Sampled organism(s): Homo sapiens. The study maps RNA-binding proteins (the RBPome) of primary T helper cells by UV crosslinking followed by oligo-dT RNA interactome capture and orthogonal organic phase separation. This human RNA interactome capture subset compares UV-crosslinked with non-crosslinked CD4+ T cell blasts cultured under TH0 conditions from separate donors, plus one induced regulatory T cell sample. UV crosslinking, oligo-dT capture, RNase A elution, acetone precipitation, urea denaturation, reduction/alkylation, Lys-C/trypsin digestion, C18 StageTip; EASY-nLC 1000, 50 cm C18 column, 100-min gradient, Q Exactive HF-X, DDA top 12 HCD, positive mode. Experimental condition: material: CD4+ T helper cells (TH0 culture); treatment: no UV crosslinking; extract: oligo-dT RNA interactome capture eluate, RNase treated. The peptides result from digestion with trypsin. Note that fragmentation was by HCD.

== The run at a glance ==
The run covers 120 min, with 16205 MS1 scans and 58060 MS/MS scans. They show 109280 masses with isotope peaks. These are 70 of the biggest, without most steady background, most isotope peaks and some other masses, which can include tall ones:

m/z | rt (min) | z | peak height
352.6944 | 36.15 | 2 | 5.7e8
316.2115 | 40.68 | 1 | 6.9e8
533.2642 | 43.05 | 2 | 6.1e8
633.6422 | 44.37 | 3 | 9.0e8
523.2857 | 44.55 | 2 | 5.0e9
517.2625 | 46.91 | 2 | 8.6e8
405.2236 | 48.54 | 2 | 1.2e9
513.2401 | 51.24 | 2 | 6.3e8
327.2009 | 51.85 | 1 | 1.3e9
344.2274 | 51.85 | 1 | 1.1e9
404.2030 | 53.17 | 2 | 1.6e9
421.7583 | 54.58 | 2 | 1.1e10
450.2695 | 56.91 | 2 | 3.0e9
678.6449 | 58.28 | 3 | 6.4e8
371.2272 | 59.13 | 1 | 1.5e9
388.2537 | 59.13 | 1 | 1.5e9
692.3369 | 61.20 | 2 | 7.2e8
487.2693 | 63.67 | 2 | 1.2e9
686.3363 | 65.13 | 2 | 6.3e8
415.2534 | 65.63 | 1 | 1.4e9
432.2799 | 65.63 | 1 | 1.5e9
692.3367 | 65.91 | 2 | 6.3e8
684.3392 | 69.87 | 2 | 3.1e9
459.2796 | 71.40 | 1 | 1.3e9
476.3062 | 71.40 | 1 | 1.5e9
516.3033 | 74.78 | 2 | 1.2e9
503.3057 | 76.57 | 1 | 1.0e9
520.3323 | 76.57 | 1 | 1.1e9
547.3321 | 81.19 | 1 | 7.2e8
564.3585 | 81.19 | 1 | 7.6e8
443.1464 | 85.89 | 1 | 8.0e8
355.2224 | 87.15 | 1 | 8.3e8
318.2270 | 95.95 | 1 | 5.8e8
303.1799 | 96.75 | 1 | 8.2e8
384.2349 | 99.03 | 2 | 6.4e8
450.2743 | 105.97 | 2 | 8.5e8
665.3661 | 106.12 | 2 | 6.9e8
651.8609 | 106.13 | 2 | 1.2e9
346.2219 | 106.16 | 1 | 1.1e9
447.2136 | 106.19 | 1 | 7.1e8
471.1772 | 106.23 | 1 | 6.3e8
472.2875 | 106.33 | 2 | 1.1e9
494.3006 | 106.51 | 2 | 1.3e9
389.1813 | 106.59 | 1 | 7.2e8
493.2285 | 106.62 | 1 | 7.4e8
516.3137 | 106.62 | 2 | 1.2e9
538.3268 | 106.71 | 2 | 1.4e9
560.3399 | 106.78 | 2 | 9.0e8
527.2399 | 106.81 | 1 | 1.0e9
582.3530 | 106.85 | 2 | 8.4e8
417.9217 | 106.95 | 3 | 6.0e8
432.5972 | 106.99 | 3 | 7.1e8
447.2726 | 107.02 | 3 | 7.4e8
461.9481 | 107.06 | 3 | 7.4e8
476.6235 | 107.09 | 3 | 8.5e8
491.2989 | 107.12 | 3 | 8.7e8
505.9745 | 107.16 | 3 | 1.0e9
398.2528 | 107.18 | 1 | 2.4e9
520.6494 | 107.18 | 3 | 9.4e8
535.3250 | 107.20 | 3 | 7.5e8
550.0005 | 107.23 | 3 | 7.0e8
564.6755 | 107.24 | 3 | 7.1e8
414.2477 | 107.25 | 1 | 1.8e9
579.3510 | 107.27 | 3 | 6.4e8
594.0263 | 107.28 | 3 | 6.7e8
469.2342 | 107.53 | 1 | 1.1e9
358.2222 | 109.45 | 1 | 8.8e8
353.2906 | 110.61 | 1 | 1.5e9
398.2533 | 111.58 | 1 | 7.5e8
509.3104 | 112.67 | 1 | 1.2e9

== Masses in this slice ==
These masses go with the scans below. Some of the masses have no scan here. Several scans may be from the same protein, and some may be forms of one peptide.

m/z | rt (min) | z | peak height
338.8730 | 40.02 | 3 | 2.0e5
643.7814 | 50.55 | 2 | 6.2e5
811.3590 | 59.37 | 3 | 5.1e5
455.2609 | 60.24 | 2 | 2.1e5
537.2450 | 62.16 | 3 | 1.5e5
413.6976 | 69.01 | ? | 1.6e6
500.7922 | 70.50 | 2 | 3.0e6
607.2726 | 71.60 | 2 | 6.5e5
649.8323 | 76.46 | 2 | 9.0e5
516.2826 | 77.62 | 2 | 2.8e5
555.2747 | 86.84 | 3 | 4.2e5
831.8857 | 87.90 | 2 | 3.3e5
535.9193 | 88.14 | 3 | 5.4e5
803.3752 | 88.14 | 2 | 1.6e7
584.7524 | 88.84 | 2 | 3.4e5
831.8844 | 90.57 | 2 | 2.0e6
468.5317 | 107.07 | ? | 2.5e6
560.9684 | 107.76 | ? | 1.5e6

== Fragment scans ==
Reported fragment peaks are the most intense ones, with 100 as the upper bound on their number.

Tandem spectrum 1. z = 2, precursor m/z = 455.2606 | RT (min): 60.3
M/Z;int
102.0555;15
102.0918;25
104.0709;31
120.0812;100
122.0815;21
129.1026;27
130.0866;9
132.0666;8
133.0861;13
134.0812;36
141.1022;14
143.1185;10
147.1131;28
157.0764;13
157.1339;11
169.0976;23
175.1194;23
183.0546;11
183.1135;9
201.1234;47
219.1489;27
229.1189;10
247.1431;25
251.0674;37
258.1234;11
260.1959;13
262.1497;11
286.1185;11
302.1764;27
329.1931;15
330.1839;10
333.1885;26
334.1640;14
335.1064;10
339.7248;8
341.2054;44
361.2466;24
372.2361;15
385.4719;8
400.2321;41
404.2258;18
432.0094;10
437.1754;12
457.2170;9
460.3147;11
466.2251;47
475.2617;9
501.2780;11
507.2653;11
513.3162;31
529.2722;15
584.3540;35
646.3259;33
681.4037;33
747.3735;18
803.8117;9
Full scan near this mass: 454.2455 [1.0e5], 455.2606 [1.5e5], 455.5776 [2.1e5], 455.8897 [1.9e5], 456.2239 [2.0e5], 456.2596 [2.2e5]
Explained peaks: a2 (201.1234), y6 2+ (341.2054), y3 (400.2321), y5 (584.3540), y6 (681.4037), y4 (513.3162), y1 (175.1194), b2 (229.1189)
Likeliest peptide: DLPAIQPR
Estimated confidence: 80%

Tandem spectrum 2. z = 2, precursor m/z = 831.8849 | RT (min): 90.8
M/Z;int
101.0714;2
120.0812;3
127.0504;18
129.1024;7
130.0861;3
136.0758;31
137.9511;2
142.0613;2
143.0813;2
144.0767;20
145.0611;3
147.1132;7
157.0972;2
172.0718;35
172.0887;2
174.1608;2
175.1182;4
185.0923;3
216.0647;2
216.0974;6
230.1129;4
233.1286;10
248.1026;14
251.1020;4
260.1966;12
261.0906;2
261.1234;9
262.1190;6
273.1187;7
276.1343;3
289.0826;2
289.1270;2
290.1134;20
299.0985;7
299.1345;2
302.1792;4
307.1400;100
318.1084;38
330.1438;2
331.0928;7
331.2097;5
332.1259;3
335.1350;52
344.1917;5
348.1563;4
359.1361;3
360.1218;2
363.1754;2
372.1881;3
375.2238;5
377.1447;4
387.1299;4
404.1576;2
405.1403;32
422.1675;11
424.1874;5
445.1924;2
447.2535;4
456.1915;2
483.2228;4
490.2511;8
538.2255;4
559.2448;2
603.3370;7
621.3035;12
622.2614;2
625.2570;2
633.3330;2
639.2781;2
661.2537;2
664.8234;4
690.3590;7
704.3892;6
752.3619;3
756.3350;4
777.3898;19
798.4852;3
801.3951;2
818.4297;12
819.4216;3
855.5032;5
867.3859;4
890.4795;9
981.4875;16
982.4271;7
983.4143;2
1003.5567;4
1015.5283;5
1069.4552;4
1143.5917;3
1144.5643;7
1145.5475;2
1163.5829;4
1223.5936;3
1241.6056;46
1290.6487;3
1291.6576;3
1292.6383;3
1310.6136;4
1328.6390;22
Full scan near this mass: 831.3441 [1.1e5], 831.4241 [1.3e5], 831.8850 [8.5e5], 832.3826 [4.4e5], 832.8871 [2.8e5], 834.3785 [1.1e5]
Explained peaks: a2 (307.1400), b2 (335.1350), y10 (1241.6056), b2-NH3 (318.1084), b1 (172.0718), b3-NH3 (405.1403), imm. Y (136.0758), y11 (1328.6390), a1 (144.0767), y8 (981.4875), y10 2+ (621.3035), y7 (818.4297), y2 (260.1966), b3 (422.1675), PY-CO internal (233.1286), PY internal (261.1234), y4 (490.2511), y9 (1144.5643), y1 (147.1132), y1-H2O (129.1024), y5 (603.3370), y6 (704.3892), NT internal (216.0974), PYY internal (424.1874), y3 (375.2238), YS internal (251.1020), y11-H2O (1310.6136), y11 2+ (664.8234), YSP internal (348.1563), y10-H2O (1223.5936), y1-NH3 (130.0861), SP internal (185.0923), PYYNTI internal (752.3619), PYYNT internal (639.2781), TIDD internal (445.1924), SP-CO internal (157.0972), y7-NH3 (801.3951), YSP-H2O internal (330.1438), b3-H2O (404.1576)
Likeliest peptide: [Carbamidomethyl]-NYSPYYNTIDDLK
Estimated confidence: 75%

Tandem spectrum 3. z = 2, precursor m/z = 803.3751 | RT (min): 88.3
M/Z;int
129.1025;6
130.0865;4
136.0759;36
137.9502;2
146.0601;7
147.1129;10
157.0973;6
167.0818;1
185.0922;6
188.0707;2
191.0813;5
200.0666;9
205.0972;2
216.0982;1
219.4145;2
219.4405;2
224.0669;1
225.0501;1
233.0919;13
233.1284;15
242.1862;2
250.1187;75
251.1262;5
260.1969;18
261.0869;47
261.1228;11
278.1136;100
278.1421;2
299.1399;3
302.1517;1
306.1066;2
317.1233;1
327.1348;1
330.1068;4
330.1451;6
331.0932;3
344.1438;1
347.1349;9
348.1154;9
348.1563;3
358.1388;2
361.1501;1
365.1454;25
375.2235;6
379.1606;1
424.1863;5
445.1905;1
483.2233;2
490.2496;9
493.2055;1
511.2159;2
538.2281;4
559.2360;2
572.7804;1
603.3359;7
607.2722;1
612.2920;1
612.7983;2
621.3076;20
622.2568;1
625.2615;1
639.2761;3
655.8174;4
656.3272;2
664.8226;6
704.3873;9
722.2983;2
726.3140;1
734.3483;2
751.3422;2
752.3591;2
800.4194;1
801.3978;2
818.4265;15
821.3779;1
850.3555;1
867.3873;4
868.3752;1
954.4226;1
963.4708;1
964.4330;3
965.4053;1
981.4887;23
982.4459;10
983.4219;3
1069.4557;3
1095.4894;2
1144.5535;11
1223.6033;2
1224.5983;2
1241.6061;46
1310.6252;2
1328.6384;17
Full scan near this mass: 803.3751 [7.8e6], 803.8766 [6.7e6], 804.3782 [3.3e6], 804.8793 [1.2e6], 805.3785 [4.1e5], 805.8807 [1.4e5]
Explained peaks: b2 (278.1136), a2 (250.1187), b2-NH3 (261.0869), y10 (1241.6061), imm. Y (136.0759), b3 (365.1454), y8 (981.4887), y10 2+ (621.3076), y2 (260.1969), y11 (1328.6384), y7 (818.4265), PY-CO internal (233.1284), PY internal (261.1228), y9 (1144.5535), y1 (147.1129), b3-NH3 (348.1154), y6 (704.3873), b3-H2O (347.1349), y4 (490.2496), y5 (603.3359), y1-H2O (129.1025), SP-CO internal (157.0973), SP internal (185.0922), YSP-H2O internal (330.1451), y11 2+ (664.8226), y3 (375.2235), PYY internal (424.1863), PYYN internal (538.2281), y1-NH3 (130.0865), y11-H2O 2+ (655.8174), PYYNT internal (639.2761), YSP internal (348.1563), YY-CO internal (299.1399), y10-H2O iso1 (1224.5983), y10-H2O (1223.6033), YSPY internal (511.2159), y10-NH3 2+ (612.7983), y7-NH3 (801.3978), y11-H2O (1310.6252), PYYNTI internal (752.3591), y2-H2O (242.1862), TIDD internal (445.1905), YNT-H2O internal (361.1501), YNT internal (379.1606), IDD internal (344.1438), SP-H2O internal (167.0818), NT internal (216.0982), y8-H2O (963.4708), b5 (625.2615), YY internal (327.1348), y9 2+ (572.7804), y7-H2O (800.4194)
Likeliest peptide: NYSPYYNTIDDLK
Estimated confidence: 99%

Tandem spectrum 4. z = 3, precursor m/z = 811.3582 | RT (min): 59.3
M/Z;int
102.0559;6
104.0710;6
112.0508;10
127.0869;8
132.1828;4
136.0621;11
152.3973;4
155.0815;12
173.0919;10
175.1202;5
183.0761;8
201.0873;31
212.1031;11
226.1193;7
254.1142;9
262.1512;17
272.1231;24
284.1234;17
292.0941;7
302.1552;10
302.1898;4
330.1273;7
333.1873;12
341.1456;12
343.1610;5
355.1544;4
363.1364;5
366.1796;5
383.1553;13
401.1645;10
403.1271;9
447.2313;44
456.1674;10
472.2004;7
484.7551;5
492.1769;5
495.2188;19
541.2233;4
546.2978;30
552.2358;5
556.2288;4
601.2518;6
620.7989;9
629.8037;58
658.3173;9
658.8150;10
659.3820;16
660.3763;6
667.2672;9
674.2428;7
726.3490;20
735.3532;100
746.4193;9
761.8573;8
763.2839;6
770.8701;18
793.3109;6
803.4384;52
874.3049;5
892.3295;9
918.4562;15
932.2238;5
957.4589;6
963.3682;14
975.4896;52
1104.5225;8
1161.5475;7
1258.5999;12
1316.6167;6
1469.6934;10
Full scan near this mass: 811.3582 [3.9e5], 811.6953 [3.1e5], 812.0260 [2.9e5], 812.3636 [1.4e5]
Explained peaks: y16 2+ (735.3532), y13 2+ (629.8037), y8 (803.4384), y10 (975.4896), y4 (447.2313), b2 (201.0873), y5 (546.2978), b3 (272.1231), y16-H2O 2+ (726.3490), PGGPGE internal (495.2188), y17 2+ (770.8701), PGE internal (284.1234), y2 (262.1512), y6 (659.3820), y9 (918.4562), b10 (963.3682), b4-H2O (383.1553), y13 (1258.5999), PG internal (155.0815), GPGE internal (341.1456), y3 (333.1873), PGG internal (212.1031), y14 2+ iso1 (658.8150), a2 (173.0919), y16 (1469.6934), b4 (401.1645), y7 (746.4193), b9 (892.3295), y14 2+ (658.3173), b3-H2O (254.1142), y13-H2O 2+ (620.7989), y11 (1104.5225), y17-H2O 2+ (761.8573), PG-CO internal (127.0869), b2-H2O (183.0761), b5 (472.2004), y12 (1161.5475), APG internal (226.1193), EAE internal (330.1273), SGM[Oxidation] internal (292.0941), b6 (601.2518), a1 (102.0559), y10-H2O (957.4589), AAEA internal (343.1610), y1 (175.1202), PGGPG internal (366.1796)
Likeliest peptide: EAAEAESGM[Oxidation]APGGPGEGDGSLVNASR
Estimated confidence: 99%

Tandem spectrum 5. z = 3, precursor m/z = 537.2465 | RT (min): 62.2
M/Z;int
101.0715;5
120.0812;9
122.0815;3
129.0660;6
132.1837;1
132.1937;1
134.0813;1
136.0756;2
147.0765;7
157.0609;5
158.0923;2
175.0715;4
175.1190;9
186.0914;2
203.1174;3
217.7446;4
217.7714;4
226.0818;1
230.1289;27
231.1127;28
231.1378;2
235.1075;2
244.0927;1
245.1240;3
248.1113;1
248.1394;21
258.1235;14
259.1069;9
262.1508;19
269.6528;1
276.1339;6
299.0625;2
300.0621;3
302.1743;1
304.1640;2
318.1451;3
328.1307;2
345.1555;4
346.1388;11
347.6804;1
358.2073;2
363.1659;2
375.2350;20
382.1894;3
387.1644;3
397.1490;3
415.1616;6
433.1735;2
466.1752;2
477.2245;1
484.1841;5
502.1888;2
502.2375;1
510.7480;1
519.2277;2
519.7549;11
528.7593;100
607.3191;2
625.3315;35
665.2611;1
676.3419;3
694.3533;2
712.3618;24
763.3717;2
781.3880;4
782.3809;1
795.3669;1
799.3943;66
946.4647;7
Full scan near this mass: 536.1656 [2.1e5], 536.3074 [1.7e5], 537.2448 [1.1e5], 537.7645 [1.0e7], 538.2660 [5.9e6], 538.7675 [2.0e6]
Explained peaks: y9-H2O 2+ (528.7593), y7 (799.3943), y5 (625.3315), y6 (712.3618), QF-CO internal (248.1394), y3 (375.2350), y2 (262.1508), y1 (175.1190), imm. F (120.0812), b4-H2O 2+ (259.1069), y8 (946.4647), SS-CO internal (147.0765), QF internal (276.1339), SS-H2O internal (157.0609), imm. Q (101.0715), SS internal (175.0715), QFS-H2O internal (345.1555), y7-H2O (781.3880), y2-NH3 (245.1240), y3-NH3 (358.2073), y6-H2O (694.3533), y5-H2O 2+ (304.1640), y5-H2O (607.3191), QFS internal (363.1659), imm. Y (136.0756), FS internal (235.1075), y1-NH3 (158.0923), y6-H2O 2+ (347.6804), y4 2+ (269.6528)
Likeliest peptide: MSC[Carbamidomethyl]RQFSSSYLSR selected as M+1
Estimated confidence: 99%

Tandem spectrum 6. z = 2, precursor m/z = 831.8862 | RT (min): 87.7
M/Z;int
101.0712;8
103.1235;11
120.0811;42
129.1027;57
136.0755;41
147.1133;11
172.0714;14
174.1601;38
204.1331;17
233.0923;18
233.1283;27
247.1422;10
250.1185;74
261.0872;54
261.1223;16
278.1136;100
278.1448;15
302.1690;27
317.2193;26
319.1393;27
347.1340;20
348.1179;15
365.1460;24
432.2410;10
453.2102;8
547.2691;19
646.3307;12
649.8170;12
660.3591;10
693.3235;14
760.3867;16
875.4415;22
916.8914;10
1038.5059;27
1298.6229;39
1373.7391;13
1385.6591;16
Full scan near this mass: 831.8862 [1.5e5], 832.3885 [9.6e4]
Explained peaks: b2 (278.1136), a2 (250.1185), y1-H2O (129.1027), b2-NH3 (261.0872), imm. Y (136.0755), y10 (1298.6229), PY-CO internal (233.1283), y8 (1038.5059), b3 (365.1460), y7 (875.4415), b3-H2O (347.1340), y4 (547.2691), y11 (1385.6591), PY internal (261.1223), b3-NH3 (348.1179), y11 2+ (693.3235), y10 2+ (649.8170), y1 (147.1133), y5 (660.3591), y3 (432.2410)
Likeliest peptide: NYSPYYNTIDD[Carbamidomethyl]LK
Estimated confidence: 35%
Next best: NYSPYYNTIDDLK[Carbamidomethyl] (5%)
The peaks do not settle the modification site.

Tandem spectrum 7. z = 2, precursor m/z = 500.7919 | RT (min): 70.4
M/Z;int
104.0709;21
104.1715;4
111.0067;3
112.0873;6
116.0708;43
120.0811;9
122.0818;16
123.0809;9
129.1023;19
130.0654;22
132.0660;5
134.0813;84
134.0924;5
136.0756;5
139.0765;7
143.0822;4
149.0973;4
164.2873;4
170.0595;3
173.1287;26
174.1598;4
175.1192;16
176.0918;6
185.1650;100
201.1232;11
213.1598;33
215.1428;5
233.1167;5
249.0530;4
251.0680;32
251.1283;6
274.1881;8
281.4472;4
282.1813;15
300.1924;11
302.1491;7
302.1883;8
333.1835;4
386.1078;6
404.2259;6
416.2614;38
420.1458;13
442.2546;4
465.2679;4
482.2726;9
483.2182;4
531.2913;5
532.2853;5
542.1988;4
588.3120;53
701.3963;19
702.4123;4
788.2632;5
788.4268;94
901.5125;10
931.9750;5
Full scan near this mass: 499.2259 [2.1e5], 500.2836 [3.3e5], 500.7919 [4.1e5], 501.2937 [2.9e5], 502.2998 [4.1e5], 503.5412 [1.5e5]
Explained peaks: a2 (185.1650), y8 (788.4268), y6 (588.3120), y4 (416.2614), b2 (213.1598), LS-CO internal (173.1287), y7 (701.3963), y1 (175.1192), b3-H2O (282.1813), LS internal (201.1232), b3 (300.1924), y9 (901.5125), imm. R-NH3 (112.0873), y5 (531.2913), y9-H2O 2+ (442.2546)
Likeliest peptide: VLSIGDGIAR
Estimated confidence: 99%

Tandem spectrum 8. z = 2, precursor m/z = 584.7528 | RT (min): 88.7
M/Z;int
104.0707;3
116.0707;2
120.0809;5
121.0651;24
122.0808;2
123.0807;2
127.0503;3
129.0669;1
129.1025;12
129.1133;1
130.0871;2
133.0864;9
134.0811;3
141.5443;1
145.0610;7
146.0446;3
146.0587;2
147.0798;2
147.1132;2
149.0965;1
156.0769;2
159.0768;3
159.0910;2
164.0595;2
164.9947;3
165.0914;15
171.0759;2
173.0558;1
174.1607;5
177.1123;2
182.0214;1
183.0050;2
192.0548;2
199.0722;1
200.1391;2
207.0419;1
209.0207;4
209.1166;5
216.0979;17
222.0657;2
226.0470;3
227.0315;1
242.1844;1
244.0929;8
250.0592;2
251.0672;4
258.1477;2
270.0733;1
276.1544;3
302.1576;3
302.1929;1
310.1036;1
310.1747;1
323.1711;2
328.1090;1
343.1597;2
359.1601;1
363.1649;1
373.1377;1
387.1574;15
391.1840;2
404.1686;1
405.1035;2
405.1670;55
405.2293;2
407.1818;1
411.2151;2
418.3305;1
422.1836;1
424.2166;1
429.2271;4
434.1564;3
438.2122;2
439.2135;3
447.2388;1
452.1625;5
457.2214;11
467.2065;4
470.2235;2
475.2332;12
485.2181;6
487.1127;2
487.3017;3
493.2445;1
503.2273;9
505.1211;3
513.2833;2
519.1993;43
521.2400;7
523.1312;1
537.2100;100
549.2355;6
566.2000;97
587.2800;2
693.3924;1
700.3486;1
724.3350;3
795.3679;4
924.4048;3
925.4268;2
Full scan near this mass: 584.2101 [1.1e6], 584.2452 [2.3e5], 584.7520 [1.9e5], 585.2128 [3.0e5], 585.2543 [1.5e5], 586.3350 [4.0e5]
Explained peaks: none
Likeliest peptide: unknown

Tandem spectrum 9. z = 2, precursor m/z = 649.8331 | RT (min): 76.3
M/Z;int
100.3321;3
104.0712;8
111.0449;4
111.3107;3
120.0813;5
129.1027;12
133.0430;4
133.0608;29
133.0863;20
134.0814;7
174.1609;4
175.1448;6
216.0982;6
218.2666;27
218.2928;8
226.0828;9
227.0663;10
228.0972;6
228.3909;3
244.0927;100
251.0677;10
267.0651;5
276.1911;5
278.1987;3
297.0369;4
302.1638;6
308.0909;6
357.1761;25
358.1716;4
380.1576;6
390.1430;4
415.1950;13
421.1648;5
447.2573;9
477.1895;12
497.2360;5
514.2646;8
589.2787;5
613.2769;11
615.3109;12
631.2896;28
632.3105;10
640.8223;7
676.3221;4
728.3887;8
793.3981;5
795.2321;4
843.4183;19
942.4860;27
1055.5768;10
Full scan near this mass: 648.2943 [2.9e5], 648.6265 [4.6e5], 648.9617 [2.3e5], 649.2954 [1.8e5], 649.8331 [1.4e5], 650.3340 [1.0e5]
Explained peaks: b2 (244.0927), y9 (942.4860), b3 (357.1761), y8 (843.4183), y4 (415.1950), y1-H2O (129.1027), y6 (615.3109), b2-NH3 (227.0663), y10 (1055.5768), b2-H2O (226.0828), y5 (514.2646), y7 (728.3887), p-H2O 2+ (640.8223), a2 (216.0982), y5-NH3 (497.2360), y3 (358.1716)
Likeliest peptide: DQIVDLTVGN[Ammonia-loss]NK
Estimated confidence: 35%
Next best: DQIVDLTVGNN[Ammonia-loss]K (35%)
The peaks do not settle the modification site.

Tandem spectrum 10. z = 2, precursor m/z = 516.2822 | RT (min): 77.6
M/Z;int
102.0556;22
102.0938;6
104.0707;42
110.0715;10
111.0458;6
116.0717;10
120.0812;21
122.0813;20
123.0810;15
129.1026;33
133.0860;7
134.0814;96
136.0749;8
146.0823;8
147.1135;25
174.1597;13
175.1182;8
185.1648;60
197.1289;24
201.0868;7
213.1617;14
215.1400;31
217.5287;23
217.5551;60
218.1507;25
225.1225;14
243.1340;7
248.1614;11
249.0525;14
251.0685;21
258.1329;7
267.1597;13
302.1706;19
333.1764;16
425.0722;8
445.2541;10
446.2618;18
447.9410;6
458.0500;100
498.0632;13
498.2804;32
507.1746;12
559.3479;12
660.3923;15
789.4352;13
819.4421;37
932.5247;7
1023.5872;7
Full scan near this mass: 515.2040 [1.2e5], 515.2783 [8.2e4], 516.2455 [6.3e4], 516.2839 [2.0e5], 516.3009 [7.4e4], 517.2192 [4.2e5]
Explained peaks: y1-H2O (129.1026), a2 (215.1400), y1 (147.1135), y2 (218.1507), a1 (102.0556), y4 (446.2618), y3 (333.1764), y6 (660.3923), b2-H2O (225.1225), y7 (789.4352), y5 (559.3479), b2 (243.1340)
Likeliest peptide: ELETLLDAK
Estimated confidence: 99%

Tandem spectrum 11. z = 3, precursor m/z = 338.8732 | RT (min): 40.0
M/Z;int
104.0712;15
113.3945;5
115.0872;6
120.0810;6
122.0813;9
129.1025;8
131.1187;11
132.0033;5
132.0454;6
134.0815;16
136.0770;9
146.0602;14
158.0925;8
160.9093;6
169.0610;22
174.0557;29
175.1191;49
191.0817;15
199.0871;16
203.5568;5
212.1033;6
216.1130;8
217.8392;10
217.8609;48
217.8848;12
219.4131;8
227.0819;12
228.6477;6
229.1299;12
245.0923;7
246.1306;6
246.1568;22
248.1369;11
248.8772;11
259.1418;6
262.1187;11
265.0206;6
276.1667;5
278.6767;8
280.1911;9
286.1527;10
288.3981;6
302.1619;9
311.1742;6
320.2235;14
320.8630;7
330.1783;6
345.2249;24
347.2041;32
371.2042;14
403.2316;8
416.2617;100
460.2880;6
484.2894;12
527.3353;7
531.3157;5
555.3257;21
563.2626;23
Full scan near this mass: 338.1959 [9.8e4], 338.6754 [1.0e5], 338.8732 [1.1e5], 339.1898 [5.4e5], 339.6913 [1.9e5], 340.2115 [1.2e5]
Explained peaks: y1 (175.1191), y3 (347.2041), b5 (555.3257), b3 (371.2042), b4 (484.2894), y1-NH3 (158.0925), b2-NH3 2+ (120.0810), y4 (460.2880), y2-NH3 (259.1418), y3-NH3 (330.1783), y2 (276.1667)
Likeliest peptide: VRDIAIATR
Estimated confidence: 99%

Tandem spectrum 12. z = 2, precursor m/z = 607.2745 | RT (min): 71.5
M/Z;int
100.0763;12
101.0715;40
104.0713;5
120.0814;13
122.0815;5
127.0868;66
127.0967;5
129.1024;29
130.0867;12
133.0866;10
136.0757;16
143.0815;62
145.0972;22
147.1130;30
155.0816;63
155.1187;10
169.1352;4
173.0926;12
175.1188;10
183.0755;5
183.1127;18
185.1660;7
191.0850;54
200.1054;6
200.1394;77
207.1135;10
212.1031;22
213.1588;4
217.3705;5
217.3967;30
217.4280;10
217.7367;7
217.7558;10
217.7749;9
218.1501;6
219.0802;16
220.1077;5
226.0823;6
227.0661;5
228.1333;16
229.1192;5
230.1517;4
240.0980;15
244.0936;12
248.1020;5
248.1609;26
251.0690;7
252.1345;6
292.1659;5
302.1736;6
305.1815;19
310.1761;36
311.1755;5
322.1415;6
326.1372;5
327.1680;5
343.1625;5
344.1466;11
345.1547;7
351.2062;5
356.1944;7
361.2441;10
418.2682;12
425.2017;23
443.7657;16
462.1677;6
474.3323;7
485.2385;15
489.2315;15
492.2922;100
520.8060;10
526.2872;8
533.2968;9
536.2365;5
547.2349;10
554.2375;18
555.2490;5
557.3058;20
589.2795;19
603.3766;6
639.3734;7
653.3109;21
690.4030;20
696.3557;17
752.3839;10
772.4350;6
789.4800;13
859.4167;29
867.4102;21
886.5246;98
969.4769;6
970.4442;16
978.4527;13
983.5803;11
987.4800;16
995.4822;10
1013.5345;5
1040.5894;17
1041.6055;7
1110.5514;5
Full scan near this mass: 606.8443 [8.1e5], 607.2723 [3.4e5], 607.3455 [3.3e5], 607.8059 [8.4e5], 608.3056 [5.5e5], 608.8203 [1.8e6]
Explained peaks: a2 (191.0850), imm. Q (101.0715), y2 (310.1761), y1 (147.1130), y1-H2O (129.1024), y3 (425.2017), y7 (867.4102), y5 (653.3109), y4 (554.2375), imm. Y (136.0757), b2 (219.0802), y8-H2O 2+ (489.2315), y8-NH3 (978.4527), y1-NH3 (130.0867), y6 (752.3839), y8 (995.4822), b4 (462.1677), y9-NH3 2+ (555.2490), y2-H2O (292.1659), y4-H2O (536.2365)
Likeliest peptide: SMQDVVEDYK
Estimated confidence: 99%

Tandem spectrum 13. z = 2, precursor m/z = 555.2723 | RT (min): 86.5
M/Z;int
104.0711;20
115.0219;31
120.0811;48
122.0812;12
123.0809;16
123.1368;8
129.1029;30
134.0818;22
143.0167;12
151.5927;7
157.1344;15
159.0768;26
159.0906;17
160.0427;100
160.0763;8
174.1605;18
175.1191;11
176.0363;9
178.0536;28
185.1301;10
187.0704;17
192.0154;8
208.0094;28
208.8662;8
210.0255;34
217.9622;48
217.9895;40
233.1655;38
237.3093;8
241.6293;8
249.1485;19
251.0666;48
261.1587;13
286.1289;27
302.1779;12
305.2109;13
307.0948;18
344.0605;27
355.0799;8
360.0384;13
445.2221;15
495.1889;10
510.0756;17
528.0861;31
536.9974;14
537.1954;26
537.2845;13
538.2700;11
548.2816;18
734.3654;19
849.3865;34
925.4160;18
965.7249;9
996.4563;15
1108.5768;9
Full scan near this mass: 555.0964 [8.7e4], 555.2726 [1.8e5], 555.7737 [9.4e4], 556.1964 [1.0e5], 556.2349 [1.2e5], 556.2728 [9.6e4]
Explained peaks: imm. F (120.0811), a2 (233.1655), y7 (849.3865), y6 (734.3654), y5 (548.2816), imm. W (159.0906), y8 (996.4563), b2 (261.1587), y1 (175.1191)
Likeliest peptide: LFDWANTSR
Estimated confidence: 85%

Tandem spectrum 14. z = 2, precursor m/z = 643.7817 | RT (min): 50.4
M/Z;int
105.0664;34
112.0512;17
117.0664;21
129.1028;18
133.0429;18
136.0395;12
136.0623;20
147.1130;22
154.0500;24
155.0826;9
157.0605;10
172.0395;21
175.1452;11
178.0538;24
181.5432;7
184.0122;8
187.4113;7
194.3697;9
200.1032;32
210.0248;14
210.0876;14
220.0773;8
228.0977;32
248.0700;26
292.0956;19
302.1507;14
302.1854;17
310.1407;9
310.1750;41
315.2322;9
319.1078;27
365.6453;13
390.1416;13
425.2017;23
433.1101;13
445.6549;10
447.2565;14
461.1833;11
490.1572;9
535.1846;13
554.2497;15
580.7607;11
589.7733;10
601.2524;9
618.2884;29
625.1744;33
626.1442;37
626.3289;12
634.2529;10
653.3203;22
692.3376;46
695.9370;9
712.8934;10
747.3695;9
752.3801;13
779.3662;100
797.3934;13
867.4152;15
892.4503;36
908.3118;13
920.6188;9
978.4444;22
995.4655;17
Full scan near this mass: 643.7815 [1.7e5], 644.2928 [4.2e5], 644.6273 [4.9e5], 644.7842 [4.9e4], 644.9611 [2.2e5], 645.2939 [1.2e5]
Relative to scan 12, this peptide measures about 73.01 Da heavier. Shared peaks include scan 12's y1, y2, y3, y4, y5, y6, y7 and y8. Shifted by that mass: that scan's b2 to 292.0956, b4 to 535.1846.
Explained peaks: y2 (310.1750), b2-CH4SO (228.0977), y3 (425.2017), y5 (653.3203), y1 (147.1130), y8-NH3 (978.4444), a1 (117.0664), b2 (292.0956), y1-H2O (129.1028), y8 (995.4655), y7 (867.4152), y4 (554.2497), y6 (752.3801), b4 (535.1846), b5 (634.2529)
Likeliest peptide: [Carbamidomethyl]-SM[Oxidation]QDVVEDYK
Estimated confidence: 85%

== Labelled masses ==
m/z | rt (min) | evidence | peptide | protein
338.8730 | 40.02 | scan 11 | VRDIAIATR | ATAD3A (or a close relative)
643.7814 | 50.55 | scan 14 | [Carbamidomethyl]-SM[Oxidation]QDVVEDYK | KRT77 (or a close relative), a contaminant
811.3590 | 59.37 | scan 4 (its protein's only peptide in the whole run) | EAAEAESGM[Oxidation]APGGPGEGDGSLVNASR | DHX30 (rests on one peptide)
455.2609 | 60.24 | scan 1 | DLPAIQPR (uncertain) | PLPBP, if the peptide is right
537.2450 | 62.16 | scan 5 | MSC[Carbamidomethyl]RQFSSSYLSR selected as M+1 | KRT9 (or a close relative), a contaminant
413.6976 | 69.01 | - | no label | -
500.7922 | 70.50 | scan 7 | VLSIGDGIAR | ATP5F1A
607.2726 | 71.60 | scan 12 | SMQDVVEDYK | KRT77 (or a close relative), a contaminant
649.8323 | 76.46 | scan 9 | DQIVDLTVGN[Ammonia-loss]NK (only a guess) | KRT9 (or a close relative), a contaminant, if the peptide is right
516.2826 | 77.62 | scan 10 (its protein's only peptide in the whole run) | ELETLLDAK | GBP5 (rests on one peptide)
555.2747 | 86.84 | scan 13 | LFDWANTSR | ATAD3A (or a close relative)
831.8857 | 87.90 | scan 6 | NYSPYYNTIDD[Carbamidomethyl]LK (only a guess) | KRT9 (or a close relative), a contaminant, if the peptide is right
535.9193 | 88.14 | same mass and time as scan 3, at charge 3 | NYSPYYNTIDDLK | KRT9 (or a close relative), a contaminant
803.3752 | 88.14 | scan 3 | NYSPYYNTIDDLK | KRT9 (or a close relative), a contaminant
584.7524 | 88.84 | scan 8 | no label | -
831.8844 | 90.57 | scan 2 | [Carbamidomethyl]-NYSPYYNTIDDLK (uncertain) | KRT9 (or a close relative), a contaminant, if the peptide is right
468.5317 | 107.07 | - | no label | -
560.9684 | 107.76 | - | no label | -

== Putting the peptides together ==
- Scans 3 and 5: 2 peptides of Keratin, type I cytoskeletal 9 (KRT9, P35527), a common contaminant. These scans cover residues 1-13 and 200-212 of its 623 residues. Scans 2, 6 and 9 may belong here too.
- Scans 11 and 13: 2 peptides of ATPase family AAA domain-containing protein 3A (ATAD3A, Q9NVI7). These scans cover residues 328-336 and 395-403 of its 586 residues. Each could also come from a close relative.